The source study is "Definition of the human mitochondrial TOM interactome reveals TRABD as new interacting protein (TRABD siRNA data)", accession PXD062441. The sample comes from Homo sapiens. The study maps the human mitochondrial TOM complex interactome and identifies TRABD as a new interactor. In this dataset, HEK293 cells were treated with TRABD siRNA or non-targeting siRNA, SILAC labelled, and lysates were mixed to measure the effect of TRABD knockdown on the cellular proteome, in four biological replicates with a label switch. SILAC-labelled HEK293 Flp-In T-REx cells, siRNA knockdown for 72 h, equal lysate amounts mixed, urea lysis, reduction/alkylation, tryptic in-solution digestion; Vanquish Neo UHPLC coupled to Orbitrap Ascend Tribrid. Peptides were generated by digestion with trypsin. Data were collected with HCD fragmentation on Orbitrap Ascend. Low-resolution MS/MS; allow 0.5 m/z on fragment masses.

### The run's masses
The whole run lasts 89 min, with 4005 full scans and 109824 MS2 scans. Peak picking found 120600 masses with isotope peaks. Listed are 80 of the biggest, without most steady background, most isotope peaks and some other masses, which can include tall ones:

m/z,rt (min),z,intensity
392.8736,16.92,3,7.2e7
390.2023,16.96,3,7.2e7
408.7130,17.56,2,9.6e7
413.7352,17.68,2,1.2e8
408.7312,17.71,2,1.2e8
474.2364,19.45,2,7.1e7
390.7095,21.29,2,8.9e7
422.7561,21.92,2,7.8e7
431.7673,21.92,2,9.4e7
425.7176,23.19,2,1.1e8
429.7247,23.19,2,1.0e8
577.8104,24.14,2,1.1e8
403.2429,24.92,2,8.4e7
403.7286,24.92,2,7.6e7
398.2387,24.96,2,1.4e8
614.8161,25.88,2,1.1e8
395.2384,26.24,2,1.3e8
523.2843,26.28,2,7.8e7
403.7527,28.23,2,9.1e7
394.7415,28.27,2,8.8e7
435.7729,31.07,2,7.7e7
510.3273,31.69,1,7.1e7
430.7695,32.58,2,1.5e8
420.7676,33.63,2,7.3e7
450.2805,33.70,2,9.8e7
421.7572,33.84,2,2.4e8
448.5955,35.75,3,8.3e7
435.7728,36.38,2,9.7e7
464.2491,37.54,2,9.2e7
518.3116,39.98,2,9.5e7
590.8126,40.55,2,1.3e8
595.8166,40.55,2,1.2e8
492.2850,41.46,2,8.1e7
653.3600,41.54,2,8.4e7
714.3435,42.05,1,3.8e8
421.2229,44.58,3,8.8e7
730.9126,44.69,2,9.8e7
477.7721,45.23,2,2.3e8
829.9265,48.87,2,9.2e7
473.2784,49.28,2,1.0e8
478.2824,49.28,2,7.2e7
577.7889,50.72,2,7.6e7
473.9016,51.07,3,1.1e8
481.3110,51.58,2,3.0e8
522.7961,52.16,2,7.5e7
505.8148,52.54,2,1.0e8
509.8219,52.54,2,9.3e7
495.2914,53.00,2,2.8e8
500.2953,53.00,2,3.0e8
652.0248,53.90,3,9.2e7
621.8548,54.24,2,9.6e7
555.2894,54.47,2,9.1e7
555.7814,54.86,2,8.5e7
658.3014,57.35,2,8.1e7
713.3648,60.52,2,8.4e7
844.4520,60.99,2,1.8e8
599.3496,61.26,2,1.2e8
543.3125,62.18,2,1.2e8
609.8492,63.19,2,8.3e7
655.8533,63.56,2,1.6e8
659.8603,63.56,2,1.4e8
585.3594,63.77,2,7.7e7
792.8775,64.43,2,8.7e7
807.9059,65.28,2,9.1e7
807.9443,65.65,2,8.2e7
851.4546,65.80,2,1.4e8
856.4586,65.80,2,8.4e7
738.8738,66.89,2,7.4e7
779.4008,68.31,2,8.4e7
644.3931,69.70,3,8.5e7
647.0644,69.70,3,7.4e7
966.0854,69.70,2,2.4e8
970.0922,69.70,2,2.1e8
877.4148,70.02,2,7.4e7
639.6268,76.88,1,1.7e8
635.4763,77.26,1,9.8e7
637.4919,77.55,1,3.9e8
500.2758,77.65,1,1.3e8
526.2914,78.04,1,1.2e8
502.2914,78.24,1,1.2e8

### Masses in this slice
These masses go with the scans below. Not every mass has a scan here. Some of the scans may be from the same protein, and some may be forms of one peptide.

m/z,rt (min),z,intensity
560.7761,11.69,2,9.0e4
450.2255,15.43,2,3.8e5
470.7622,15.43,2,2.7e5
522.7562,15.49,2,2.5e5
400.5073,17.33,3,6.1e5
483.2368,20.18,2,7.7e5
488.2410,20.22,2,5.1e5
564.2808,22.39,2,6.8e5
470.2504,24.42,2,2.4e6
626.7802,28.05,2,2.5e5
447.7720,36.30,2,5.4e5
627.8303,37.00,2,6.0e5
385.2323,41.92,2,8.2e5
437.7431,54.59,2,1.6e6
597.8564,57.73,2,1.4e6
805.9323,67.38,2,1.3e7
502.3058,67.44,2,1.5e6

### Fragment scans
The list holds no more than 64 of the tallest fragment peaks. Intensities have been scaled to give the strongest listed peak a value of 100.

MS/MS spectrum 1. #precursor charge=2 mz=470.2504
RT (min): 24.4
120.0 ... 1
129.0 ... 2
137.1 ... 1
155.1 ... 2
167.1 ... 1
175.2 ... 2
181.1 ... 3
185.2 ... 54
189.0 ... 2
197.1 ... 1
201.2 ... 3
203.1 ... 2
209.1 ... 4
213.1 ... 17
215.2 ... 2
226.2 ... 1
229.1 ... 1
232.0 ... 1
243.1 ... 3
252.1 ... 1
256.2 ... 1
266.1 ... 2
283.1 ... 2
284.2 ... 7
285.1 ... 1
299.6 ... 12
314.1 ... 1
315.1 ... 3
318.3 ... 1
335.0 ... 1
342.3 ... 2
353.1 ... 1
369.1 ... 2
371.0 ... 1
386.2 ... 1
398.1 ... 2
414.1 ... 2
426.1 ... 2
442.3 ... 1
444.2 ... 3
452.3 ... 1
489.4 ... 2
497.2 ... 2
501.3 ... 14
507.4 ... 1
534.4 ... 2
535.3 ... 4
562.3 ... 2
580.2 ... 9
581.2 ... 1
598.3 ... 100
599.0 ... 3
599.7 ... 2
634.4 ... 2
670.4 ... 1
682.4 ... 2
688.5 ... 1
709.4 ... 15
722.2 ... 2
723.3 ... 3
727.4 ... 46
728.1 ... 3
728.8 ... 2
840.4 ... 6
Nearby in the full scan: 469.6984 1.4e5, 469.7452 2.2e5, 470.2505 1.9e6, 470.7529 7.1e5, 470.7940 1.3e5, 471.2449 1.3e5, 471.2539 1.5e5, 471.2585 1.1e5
What it could be:
* VIEPGC[Carbamidomethyl]VR[Label:13C(6)15N(4)] (prob. 0.99)
Source protein: DnaJ homolog subfamily A member 2 (DNAJA2, O60884)
Peaks accounted for: {"y2 +VR[Label:13C(6)15N(4)]": 284.2, "y3 +C[Carbamidomethyl]": 444.2, "y4 +G": 501.3, "y5 +P": 598.3, "y5^2": 299.6, "y6 +E": 727.4, "y7 +I": 840.4, "b2 +VI": 213.1, "b3 +E": 342.3, "y5-H2O": 580.2, "y6-H2O": 709.4, "y1 or a2": 185.2, "y5-H2O M+1": 581.2}

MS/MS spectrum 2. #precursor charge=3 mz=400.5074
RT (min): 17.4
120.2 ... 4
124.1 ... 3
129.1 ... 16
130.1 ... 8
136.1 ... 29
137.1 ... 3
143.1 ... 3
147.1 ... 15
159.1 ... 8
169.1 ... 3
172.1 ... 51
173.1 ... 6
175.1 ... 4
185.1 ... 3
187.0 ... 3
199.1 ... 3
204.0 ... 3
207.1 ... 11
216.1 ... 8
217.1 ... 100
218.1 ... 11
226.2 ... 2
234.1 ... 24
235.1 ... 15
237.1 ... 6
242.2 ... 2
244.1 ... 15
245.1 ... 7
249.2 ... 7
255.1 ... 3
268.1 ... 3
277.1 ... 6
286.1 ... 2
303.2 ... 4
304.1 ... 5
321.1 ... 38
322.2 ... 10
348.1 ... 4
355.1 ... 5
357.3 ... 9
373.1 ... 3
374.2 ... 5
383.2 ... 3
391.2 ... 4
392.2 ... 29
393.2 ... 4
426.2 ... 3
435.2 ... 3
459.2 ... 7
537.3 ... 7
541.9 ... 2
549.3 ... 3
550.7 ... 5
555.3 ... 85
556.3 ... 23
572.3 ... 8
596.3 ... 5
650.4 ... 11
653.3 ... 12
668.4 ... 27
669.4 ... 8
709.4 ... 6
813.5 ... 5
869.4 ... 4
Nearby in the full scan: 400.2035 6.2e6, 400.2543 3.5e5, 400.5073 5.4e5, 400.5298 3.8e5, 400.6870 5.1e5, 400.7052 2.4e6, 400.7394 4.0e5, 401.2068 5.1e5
What it could be:
* VC[Carbamidomethyl]AC[Carbamidomethyl]HLC[Carbamidomethyl]GGR[Label:13C(6)15N(4)] (prob. 0.80)
Source protein: E3 ubiquitin-protein ligase UHRF1 (UHRF1, Q96T88), if the peptide is right
Peaks accounted for: {"y1 +R[Label:13C(6)15N(4)]": 185.1, "y4 +C[Carbamidomethyl]GG": 459.2, "y5 +L": 572.3, "y6 +H": 709.4, "y7 +C[Carbamidomethyl]": 869.4, "y7^2": 435.2, "y5-NH3": 555.3, "a3": 303.2, "y5-NH3 M+1": 556.3}

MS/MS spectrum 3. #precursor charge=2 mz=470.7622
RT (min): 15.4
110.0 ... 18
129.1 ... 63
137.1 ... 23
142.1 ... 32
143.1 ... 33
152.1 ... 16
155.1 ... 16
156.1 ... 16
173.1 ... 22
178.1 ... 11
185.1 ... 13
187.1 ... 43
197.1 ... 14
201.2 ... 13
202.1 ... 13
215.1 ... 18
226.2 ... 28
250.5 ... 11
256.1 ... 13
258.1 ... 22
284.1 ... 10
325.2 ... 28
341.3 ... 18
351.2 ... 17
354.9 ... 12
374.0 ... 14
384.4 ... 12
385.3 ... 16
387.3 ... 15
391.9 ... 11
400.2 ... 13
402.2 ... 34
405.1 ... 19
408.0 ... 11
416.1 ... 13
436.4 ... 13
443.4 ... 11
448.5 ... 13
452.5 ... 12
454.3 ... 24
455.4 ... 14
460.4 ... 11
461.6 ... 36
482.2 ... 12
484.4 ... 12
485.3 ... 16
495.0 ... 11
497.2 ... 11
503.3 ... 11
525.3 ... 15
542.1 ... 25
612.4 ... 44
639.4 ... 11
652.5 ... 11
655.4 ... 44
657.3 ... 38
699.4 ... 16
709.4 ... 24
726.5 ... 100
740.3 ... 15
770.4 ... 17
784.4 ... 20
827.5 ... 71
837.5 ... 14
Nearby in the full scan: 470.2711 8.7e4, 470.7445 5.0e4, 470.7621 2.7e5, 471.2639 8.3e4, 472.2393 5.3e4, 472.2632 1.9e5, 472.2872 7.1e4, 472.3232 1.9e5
What it could be:
* LTNSAEVAK[Label:13C(6)15N(2)] (prob. 0.99)
Source protein: Heat shock 70 kDa protein 14 (HSPA14, Q0VDF9)
Peaks accounted for: {"y1 +K[Label:13C(6)15N(2)]": 155.1, "y2 +A": 226.2, "y3 +V": 325.2, "y4 +E": 454.3, "y5 +A": 525.3, "y6 +S": 612.4, "y7 +N": 726.5, "y8 +T": 827.5, "b2 +LT": 215.1, "b4 +NS": 416.1, "y1-H2O": 137.1, "b2-H2O": 197.1, "a2": 187.1, "p-H2O^2": 461.6}

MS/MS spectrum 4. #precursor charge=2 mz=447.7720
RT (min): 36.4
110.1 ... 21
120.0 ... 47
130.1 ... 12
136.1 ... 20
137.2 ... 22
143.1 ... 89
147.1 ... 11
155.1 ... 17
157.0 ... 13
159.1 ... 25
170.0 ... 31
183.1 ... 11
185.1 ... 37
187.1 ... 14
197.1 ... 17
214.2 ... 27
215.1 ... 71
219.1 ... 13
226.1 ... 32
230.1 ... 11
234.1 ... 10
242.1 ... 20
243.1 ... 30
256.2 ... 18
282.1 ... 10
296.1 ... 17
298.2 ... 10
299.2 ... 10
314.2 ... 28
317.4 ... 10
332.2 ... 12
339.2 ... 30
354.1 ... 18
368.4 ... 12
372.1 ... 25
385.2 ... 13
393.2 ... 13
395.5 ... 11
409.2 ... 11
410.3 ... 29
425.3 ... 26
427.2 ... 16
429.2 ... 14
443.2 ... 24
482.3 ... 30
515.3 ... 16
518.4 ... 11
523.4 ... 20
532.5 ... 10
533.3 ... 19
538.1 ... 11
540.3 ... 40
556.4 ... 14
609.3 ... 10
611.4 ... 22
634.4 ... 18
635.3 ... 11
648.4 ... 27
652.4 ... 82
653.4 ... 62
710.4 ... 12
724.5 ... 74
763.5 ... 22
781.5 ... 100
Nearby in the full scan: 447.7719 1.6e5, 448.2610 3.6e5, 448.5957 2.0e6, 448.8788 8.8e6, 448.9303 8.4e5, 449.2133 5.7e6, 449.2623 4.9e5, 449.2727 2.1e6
What it could be:
* IEELALAK[Label:13C(6)15N(2)] (prob. 0.98)
Source protein: Apoptotic chromatin condensation inducer in the nucleus (ACIN1, Q9UKV3) (or a close relative)
Peaks accounted for: {"y1 +K[Label:13C(6)15N(2)]": 155.1, "y2 +A": 226.1, "y3 +L": 339.2, "y4 +A": 410.3, "y5 +L": 523.4, "y6 +E": 652.4, "y7 +E": 781.5, "b2 +IE": 243.1, "b3 +E": 372.1, "b5 +LA": 556.4, "y6-H2O": 634.4, "b3-H2O": 354.1, "a2": 215.1}

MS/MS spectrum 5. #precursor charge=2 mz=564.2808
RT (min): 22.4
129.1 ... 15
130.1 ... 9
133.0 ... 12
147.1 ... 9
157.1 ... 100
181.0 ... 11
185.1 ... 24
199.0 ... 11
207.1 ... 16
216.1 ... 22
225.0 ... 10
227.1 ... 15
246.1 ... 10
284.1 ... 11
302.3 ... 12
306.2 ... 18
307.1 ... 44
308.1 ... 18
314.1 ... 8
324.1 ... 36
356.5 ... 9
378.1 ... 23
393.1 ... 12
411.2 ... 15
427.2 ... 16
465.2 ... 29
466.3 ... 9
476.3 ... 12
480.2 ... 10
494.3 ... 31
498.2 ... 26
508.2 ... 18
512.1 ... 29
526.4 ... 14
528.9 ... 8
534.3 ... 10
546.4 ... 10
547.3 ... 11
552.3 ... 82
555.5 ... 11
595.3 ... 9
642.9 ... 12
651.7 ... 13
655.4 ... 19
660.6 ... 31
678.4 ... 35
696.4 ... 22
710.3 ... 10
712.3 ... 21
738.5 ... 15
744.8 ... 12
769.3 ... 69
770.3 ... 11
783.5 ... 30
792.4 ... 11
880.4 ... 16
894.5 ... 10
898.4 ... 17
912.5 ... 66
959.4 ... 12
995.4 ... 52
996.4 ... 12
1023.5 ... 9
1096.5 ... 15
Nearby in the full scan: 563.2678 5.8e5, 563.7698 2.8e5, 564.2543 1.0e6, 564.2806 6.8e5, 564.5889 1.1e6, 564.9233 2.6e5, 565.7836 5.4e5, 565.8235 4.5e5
What it could be:
* SQEQEVLER[Label:13C(6)15N(4)] (prob. 0.99)
Source protein: Apoptotic chromatin condensation inducer in the nucleus (ACIN1, Q9UKV3)
Peaks accounted for: {"y1 +R[Label:13C(6)15N(4)]": 185.1, "y2 +E": 314.1, "y3 +L": 427.2, "y4 +V": 526.4, "y5 +E": 655.4, "y6 +Q": 783.5, "y7 +E": 912.5, "b2 +SQ": 216.1, "y8-NH3": 1023.5, "b2-NH3": 199.0, "p-H2O^2": 555.5}

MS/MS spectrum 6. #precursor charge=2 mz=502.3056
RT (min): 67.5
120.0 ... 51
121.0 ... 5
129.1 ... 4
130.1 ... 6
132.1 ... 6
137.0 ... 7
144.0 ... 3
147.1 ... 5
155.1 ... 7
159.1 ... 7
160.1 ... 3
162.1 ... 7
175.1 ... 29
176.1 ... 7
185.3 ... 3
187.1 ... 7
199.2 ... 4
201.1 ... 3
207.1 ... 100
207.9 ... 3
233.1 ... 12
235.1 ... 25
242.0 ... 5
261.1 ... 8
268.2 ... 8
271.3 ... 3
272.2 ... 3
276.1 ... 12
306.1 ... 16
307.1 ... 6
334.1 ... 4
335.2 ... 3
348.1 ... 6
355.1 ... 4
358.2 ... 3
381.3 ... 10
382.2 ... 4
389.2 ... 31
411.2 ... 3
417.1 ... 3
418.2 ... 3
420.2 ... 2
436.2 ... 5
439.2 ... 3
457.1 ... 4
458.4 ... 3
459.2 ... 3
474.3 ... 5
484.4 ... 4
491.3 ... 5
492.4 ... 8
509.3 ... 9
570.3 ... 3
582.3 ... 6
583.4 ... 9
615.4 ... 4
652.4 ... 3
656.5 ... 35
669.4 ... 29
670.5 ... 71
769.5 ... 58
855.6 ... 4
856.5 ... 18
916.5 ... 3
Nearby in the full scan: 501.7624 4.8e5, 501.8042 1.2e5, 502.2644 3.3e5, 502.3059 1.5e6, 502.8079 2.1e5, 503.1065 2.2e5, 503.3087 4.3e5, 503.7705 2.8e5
What it could be:
* SFLFQLLK[Label:13C(6)15N(2)] (prob. 0.99)
Source protein: Cyclin-dependent kinase 5 (CDK5, Q00535)
Peaks accounted for: {"y1 +K[Label:13C(6)15N(2)]": 155.1, "y2 +L": 268.2, "y3 +L": 381.3, "y4 +Q": 509.3, "y5 +F": 656.5, "y6 +L": 769.5, "y7 +F": 916.5, "b2 +SF": 235.1, "b3 +L": 348.1, "y1-H2O": 137.0, "y4-H2O": 491.3, "y4-NH3": 492.4, "a2": 207.1, "Imm-F": 120.0}

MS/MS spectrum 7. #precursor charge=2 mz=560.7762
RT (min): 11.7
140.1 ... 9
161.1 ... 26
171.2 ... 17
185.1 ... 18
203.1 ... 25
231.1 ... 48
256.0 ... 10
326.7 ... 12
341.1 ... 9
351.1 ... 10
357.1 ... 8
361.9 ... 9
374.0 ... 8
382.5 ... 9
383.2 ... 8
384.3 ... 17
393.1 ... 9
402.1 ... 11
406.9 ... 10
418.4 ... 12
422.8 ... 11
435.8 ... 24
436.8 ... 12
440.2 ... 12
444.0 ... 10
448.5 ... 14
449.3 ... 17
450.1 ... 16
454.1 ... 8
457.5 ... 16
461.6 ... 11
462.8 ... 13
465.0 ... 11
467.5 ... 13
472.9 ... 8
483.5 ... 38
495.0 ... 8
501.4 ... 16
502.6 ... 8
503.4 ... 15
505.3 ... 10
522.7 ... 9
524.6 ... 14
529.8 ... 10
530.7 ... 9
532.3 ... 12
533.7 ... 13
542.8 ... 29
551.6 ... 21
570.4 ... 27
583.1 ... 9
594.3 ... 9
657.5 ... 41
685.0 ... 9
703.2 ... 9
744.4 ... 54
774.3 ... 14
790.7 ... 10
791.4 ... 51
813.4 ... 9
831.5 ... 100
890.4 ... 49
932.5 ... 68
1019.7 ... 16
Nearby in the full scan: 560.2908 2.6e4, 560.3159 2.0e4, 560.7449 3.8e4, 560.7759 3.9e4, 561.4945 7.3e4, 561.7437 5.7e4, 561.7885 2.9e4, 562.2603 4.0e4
What it could be:
* TSTSSSSVQAR[Label:13C(6)15N(4)] (prob. 0.99)
Source protein: Apoptotic chromatin condensation inducer in the nucleus (ACIN1, Q9UKV3)
Peaks accounted for: {"y1 +R[Label:13C(6)15N(4)]": 185.1, "y3 +QA": 384.3, "y4 +V": 483.5, "y5 +S": 570.4, "y6 +S": 657.5, "y7 +S": 744.4, "y8 +S": 831.5, "y9 +T": 932.5, "y10 +S": 1019.7, "b2-H2O": 171.2}

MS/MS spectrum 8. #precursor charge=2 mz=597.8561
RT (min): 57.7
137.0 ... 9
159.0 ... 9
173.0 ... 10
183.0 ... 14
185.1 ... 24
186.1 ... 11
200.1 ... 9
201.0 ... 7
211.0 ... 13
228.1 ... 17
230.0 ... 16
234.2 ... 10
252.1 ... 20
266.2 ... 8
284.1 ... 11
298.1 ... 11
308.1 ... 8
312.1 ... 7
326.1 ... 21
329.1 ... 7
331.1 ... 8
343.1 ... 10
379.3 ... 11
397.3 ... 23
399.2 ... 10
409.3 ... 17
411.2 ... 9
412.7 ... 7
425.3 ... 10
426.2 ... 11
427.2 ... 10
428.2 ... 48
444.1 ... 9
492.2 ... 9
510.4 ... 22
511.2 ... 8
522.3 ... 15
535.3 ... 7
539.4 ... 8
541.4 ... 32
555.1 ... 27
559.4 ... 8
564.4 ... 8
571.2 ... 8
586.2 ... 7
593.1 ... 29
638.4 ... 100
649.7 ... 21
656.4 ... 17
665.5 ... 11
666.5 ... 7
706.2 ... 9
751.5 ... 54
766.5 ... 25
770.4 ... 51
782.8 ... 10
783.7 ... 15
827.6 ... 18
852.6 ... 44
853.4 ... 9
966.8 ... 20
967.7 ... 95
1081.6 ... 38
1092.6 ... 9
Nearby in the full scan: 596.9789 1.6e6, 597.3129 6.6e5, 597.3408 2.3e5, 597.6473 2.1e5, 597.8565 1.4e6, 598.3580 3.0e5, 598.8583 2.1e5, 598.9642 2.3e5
What it could be:
* LNDTIQLLVR[Label:13C(6)15N(4)] (prob. 0.99)
Source protein: E3 ubiquitin-protein ligase UHRF1 (UHRF1, Q96T88)
Peaks accounted for: {"y1 +R[Label:13C(6)15N(4)]": 185.1, "y2 +V": 284.1, "y3 +L": 397.3, "y4 +L": 510.4, "y5 +Q": 638.4, "y6 +I": 751.5, "y7 +T": 852.6, "y8 +D": 967.7, "y9 +N": 1081.6, "y9^2": 541.4, "b2 +LN": 228.1, "b3 +D": 343.1, "y2-H2O": 266.2, "y3-H2O": 379.3, "b2-NH3": 211.0, "b3-NH3": 326.1, "b4-H2O": 426.2, "b5-H2O": 539.4, "a2": 200.1, "a7": 770.4, "y4 M+1": 511.2, "y7 M+1": 853.4}

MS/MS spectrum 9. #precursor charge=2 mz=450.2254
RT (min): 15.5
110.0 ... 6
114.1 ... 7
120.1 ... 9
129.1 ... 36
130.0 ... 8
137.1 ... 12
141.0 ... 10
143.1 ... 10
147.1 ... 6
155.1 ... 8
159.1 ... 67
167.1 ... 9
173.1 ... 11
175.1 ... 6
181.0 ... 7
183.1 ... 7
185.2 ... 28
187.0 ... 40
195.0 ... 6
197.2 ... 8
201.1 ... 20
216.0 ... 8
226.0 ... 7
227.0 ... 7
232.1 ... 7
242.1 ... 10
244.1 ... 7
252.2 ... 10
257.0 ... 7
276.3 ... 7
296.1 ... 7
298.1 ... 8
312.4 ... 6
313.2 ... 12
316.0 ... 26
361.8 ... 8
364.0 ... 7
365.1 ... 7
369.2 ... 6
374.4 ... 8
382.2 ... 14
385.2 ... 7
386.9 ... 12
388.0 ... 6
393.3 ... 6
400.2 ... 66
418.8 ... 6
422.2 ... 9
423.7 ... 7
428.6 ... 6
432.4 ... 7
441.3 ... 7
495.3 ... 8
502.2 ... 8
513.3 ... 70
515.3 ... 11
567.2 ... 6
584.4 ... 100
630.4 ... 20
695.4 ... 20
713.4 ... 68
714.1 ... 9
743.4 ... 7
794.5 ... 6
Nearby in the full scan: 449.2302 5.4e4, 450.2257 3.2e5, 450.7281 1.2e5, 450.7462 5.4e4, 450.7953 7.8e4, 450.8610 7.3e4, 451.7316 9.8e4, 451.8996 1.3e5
What it could be:
* DAEALSQR[Label:13C(6)15N(4)] (prob. 0.99)
Source protein: Myosin-10 (MYH10, P35580)
Peaks accounted for: {"y1 +R[Label:13C(6)15N(4)]": 185.2, "y2 +Q": 313.2, "y3 +S": 400.2, "y4 +L": 513.3, "y5 +A": 584.4, "y6 +E": 713.4, "b2 +DA": 187.0, "b3 +E": 316.0, "y1-H2O": 167.1, "y3-H2O": 382.2, "y4-H2O": 495.3, "y6-H2O": 695.4, "b3-H2O": 298.1, "b4-H2O": 369.2, "a2": 159.1, "p-H2O^2": 441.3}

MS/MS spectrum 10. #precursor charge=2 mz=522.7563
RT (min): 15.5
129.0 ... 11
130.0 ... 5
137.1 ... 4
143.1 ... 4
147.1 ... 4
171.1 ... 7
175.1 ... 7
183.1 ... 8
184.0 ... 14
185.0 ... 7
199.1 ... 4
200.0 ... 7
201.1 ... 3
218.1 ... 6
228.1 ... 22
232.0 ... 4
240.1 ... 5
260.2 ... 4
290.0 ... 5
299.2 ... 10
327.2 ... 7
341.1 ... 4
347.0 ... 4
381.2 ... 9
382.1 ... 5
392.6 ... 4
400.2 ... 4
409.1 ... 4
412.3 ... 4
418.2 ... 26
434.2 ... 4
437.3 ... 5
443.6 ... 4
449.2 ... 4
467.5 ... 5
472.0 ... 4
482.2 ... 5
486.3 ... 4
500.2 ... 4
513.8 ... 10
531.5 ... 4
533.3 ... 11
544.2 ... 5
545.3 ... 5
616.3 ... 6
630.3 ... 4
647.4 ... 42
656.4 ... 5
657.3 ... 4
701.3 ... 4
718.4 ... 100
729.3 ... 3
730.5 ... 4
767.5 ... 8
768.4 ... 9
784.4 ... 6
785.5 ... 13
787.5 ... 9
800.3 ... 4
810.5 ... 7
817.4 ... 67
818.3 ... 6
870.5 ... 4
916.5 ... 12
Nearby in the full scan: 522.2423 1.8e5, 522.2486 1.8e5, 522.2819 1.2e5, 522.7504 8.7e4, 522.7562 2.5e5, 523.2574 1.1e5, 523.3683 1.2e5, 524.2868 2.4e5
What it could be:
* AGVVANDAGDR (prob. 0.99)
Source protein: Heat shock 70 kDa protein 14 (HSPA14, Q0VDF9)
Peaks accounted for: {"y1 +R": 175.1, "y4 +AGD": 418.2, "y5 +D": 533.3, "y6 +N": 647.4, "y7 +A": 718.4, "y8 +V": 817.4, "y9 +V": 916.5, "b2 +AG": 129.0, "b3 +V": 228.1, "b4 +V": 327.2, "b10": 870.5, "y6-NH3": 630.3, "y7-NH3": 701.3, "a4": 299.2, "p-H2O^2": 513.8, "y8 M+1": 818.3}

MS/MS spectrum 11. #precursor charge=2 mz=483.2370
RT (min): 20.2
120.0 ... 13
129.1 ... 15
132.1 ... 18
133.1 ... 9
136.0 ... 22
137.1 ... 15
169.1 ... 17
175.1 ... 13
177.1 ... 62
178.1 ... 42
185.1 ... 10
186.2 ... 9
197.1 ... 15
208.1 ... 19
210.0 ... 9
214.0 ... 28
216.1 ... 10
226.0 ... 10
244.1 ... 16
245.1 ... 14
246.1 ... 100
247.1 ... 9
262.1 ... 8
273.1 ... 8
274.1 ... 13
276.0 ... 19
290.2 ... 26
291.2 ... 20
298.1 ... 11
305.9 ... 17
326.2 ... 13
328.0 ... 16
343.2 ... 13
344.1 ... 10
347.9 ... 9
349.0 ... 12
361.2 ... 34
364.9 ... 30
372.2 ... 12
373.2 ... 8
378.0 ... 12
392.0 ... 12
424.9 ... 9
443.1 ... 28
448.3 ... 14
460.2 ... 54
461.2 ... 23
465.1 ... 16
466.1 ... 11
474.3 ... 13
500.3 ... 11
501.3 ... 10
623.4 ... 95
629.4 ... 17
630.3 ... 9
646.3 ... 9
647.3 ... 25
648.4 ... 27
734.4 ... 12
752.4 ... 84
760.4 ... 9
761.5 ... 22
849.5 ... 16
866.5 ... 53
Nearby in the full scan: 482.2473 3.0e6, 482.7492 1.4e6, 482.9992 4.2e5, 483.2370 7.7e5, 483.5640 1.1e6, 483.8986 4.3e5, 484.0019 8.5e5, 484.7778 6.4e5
What it could be:
* VNEYVDAR (prob. 0.99)
Source protein: E3 ubiquitin-protein ligase UHRF1 (UHRF1, Q96T88)
Peaks accounted for: {"y1 +R": 175.1, "y2 +A": 246.1, "y3 +D": 361.2, "y4 +V": 460.2, "y5 +Y": 623.4, "y6 +E": 752.4, "y7 +N": 866.5, "b2 +VN": 214.0, "b3 +E": 343.2, "b2-NH3": 197.1, "b3-NH3": 326.2, "p-H2O^2": 474.3, "Imm-Y": 136.0, "y4 M+1": 461.2}

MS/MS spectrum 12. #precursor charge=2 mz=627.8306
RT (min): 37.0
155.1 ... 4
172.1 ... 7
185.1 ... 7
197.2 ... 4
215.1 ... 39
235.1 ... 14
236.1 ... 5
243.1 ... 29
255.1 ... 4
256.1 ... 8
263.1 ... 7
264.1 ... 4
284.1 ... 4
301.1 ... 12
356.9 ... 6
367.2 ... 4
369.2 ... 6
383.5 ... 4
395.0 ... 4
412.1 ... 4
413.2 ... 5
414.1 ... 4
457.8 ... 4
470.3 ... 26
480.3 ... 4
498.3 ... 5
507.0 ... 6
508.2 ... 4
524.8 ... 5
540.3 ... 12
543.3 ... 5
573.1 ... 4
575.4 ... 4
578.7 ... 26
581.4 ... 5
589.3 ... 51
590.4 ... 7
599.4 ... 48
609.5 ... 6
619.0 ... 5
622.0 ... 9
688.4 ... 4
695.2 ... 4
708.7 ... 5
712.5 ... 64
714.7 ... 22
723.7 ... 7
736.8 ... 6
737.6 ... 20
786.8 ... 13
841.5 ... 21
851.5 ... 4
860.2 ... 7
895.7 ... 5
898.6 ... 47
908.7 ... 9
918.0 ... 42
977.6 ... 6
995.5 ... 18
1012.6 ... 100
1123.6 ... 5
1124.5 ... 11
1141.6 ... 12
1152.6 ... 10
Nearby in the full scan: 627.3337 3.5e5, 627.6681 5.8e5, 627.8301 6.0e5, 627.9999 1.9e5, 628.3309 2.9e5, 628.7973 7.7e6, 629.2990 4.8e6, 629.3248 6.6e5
What it could be:
* LENGEIETIAR[Label:13C(6)15N(4)] (prob. 0.99)
Source protein: Adipocyte plasma membrane-associated protein (APMAP, Q9HDC9)
Peaks accounted for: {"y1 +R[Label:13C(6)15N(4)]": 185.1, "y2 +A": 256.1, "y3 +I": 369.2, "y4 +T": 470.3, "y5 +E": 599.4, "y6 +I": 712.5, "y6^2": 356.9, "y7 +E": 841.5, "y8 +G": 898.6, "y9 +N": 1012.6, "y10 +E": 1141.6, "b2 +LE": 243.1, "b5 +NGE": 543.3, "y5-H2O": 581.4, "y9-NH3": 995.5, "y10-H2O": 1123.6, "y10-NH3": 1124.5, "a2": 215.1, "p-H2O^2": 619.0}

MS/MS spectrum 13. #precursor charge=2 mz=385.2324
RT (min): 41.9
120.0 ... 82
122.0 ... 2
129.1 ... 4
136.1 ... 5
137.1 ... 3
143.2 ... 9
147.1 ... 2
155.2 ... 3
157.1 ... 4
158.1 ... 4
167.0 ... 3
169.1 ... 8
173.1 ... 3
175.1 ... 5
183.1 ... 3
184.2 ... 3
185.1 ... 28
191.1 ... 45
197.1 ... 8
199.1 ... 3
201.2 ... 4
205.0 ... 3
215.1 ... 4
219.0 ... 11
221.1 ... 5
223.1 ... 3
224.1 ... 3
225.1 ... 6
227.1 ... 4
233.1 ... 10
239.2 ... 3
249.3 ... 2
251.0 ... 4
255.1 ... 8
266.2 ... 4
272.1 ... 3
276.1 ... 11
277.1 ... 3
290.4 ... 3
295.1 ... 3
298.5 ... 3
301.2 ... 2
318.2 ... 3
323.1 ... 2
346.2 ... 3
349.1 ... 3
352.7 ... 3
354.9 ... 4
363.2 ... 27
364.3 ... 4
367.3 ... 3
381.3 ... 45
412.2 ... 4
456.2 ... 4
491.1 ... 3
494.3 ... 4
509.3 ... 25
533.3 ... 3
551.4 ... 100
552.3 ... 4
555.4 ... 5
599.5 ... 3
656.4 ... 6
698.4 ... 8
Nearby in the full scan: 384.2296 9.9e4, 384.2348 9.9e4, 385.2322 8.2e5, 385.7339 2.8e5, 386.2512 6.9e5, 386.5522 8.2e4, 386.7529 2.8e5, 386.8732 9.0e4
What it could be:
* AFGIPVR[Label:13C(6)15N(4)] (prob. 0.99)
Source protein: Cyclin-dependent kinase 5 (CDK5, Q00535)
Peaks accounted for: {"y1 +R[Label:13C(6)15N(4)]": 185.1, "y3 +PV": 381.3, "y4 +I": 494.3, "y5 +G": 551.4, "y6 +F": 698.4, "b2 +AF": 219.0, "b3 +G": 276.1, "y2-H2O": 266.2, "y3-H2O": 363.2, "a2": 191.1, "Imm-F": 120.0, "y5 M+1": 552.3}

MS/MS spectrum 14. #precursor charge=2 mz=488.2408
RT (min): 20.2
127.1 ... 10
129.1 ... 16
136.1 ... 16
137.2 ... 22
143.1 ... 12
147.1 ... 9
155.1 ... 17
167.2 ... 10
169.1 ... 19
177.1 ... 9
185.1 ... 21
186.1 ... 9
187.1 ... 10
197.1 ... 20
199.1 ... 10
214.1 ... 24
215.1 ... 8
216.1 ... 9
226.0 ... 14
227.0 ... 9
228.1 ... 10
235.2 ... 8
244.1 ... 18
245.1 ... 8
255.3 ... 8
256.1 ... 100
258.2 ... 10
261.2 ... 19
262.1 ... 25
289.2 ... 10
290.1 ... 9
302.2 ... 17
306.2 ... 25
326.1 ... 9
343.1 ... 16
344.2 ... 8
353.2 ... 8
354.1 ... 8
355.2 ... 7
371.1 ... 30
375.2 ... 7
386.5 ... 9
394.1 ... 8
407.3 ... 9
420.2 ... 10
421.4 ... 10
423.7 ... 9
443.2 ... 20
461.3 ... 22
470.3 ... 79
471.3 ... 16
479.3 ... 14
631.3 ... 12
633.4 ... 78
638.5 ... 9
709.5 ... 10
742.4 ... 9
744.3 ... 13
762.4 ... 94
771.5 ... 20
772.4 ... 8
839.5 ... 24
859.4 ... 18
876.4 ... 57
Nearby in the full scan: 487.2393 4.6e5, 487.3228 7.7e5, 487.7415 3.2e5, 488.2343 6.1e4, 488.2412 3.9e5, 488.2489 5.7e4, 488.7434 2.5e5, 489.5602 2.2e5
Against scan 11, this peptide measures about 10.01 Da heavier. Shared peaks include scan 11's b2 and b3. Moved by the same mass: that scan's y1 to 185.1, y2 to 256.1, y3 to 371.1, y4 to 470.3, y5 to 633.4.
What it could be:
* VNEYVDAR[Label:13C(6)15N(4)] (prob. 0.99)
Source protein: E3 ubiquitin-protein ligase UHRF1 (UHRF1, Q96T88)
Peaks accounted for: {"y1 +R[Label:13C(6)15N(4)]": 185.1, "y2 +A": 256.1, "y3 +D": 371.1, "y4 +V": 470.3, "y5 +Y": 633.4, "y6 +E": 762.4, "y7 +N": 876.4, "b2 +VN": 214.1, "b3 +E": 343.1, "y1-H2O": 167.2, "y3-H2O": 353.2, "y3-NH3": 354.1, "b2-NH3": 197.1, "b3-NH3": 326.1, "p-H2O^2": 479.3, "Imm-Y": 136.1, "y4 M+1": 471.3}

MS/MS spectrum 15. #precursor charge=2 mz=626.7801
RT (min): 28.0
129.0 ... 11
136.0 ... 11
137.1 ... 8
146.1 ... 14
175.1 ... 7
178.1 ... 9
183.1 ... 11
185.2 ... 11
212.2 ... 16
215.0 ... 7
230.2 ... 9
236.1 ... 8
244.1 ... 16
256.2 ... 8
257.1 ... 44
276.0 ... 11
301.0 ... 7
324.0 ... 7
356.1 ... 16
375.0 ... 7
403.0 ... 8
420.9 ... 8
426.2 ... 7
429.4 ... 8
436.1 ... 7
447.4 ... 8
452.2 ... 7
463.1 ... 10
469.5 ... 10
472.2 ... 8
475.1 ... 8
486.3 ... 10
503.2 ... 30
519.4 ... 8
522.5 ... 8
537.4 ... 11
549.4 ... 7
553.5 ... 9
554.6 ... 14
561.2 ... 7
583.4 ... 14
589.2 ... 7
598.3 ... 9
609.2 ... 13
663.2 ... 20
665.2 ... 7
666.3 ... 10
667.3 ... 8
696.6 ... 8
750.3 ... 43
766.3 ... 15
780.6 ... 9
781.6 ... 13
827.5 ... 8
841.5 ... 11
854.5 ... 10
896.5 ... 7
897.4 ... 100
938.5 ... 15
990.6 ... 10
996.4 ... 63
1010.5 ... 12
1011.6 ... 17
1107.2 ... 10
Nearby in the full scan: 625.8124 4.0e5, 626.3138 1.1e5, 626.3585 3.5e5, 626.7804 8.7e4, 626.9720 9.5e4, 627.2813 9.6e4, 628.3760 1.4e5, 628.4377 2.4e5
What it could be:
* [Carbamidomethyl]-AQVFSC[Carbamidomethyl]PAC[Carbamidomethyl]R (prob. 0.85)
Source protein: E3 ubiquitin-protein ligase UHRF1 (UHRF1, Q96T88) (or a close relative)
Peaks accounted for: {"y1 +R": 175.1, "y5": 663.2, "y7 +FS": 897.4, "y8 +V": 996.4, "b1 +[Carbamidomethyl]-A": 129.0, "b2 +Q": 257.1, "b3 +V": 356.1, "b4-NH3 or y4-NH3": 486.3, "y4 or b4": 503.2, "y6 or b6": 750.3}

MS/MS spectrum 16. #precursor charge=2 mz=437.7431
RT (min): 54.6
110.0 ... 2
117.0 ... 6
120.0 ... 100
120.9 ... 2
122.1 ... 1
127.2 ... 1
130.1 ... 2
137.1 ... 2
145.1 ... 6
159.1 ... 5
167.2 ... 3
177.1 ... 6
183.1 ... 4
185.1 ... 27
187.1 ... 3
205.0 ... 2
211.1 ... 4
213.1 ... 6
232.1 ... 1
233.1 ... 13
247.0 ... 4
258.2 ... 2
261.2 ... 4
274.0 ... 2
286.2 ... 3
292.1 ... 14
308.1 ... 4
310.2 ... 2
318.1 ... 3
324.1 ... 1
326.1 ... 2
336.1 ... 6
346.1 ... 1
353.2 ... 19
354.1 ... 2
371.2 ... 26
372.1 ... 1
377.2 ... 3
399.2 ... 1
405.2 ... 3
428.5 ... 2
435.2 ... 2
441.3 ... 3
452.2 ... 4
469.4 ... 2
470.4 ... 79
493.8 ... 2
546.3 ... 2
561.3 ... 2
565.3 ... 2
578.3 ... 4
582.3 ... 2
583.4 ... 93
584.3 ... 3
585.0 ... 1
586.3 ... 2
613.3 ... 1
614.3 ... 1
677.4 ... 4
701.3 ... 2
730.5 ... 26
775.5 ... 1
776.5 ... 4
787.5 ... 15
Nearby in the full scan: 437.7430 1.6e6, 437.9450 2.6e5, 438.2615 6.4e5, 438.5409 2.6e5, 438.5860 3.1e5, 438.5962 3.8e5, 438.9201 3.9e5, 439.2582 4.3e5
What it could be:
* SGFLVWR[Label:13C(6)15N(4)] (prob. 0.99)
Source protein: E3 ubiquitin-protein ligase UHRF1 (UHRF1, Q96T88) (or a close relative)
Peaks accounted for: {"y1 +R[Label:13C(6)15N(4)]": 185.1, "y2 +W": 371.2, "y3 +V": 470.4, "y4 +L": 583.4, "y5 +F": 730.5, "y6 +G": 787.5, "b2 +SG": 145.1, "b3 +F": 292.1, "b4 +L": 405.2, "y1-H2O": 167.2, "y2-H2O": 353.2, "y3-H2O": 452.2, "a2": 117.0, "a4": 377.2, "Imm-F": 120.0, "Imm-W": 159.1, "y2-H2O M+1": 354.1, "y2 M+1": 372.1, "y4 M+1": 584.3}

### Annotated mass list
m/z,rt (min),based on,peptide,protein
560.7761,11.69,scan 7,TSTSSSSVQAR[Label:13C(6)15N(4)],ACIN1
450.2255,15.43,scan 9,DAEALSQR[Label:13C(6)15N(4)],MYH10
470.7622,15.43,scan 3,LTNSAEVAK[Label:13C(6)15N(2)],HSPA14
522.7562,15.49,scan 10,AGVVANDAGDR,HSPA14
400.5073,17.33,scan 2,VC[Carbamidomethyl]AC[Carbamidomethyl]HLC[Carbamidomethyl]GGR[Label:13C(6)15N(4)] (uncertain),"UHRF1, if the peptide is right"
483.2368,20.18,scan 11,VNEYVDAR,UHRF1
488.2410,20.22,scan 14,VNEYVDAR[Label:13C(6)15N(4)],UHRF1
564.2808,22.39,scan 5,SQEQEVLER[Label:13C(6)15N(4)],ACIN1
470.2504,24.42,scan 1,VIEPGC[Carbamidomethyl]VR[Label:13C(6)15N(4)],DNAJA2
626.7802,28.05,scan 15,[Carbamidomethyl]-AQVFSC[Carbamidomethyl]PAC[Carbamidomethyl]R,UHRF1 (or a close relative)
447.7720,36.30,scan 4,IEELALAK[Label:13C(6)15N(2)],ACIN1 (or a close relative)
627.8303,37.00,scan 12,LENGEIETIAR[Label:13C(6)15N(4)],APMAP
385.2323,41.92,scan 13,AFGIPVR[Label:13C(6)15N(4)],CDK5
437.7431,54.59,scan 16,SGFLVWR[Label:13C(6)15N(4)],UHRF1 (or a close relative)
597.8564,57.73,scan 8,LNDTIQLLVR[Label:13C(6)15N(4)],UHRF1
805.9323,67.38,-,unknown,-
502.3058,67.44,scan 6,SFLFQLLK[Label:13C(6)15N(2)],CDK5

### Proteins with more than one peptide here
- Scans 3 and 10: 2 peptides of Heat shock 70 kDa protein 14 (HSPA14, Q0VDF9). These scans cover residues 23-33 and 261-269 of its 509 residues.
- Scans 4, 5 and 7: 3 peptides of Apoptotic chromatin condensation inducer in the nucleus (ACIN1, Q9UKV3). These scans cover residues 328-336, 533-540 and 697-707 of its 1341 residues. 1 of the peptides could also come from a close relative.
- Scans 6 and 13: 2 peptides of Cyclin-dependent kinase 5 (CDK5, Q00535). These scans cover residues 105-112 and 150-156 of its 292 residues.
- Scans 8, 11, 14, 15 and 16: 4 peptides of E3 ubiquitin-protein ligase UHRF1 (UHRF1, Q96T88). These scans cover residues 65-74, 137-144, 571-577 and 754-763 of its 793 residues. 2 of the peptides could also come from a close relative. Scan 2 may belong here too.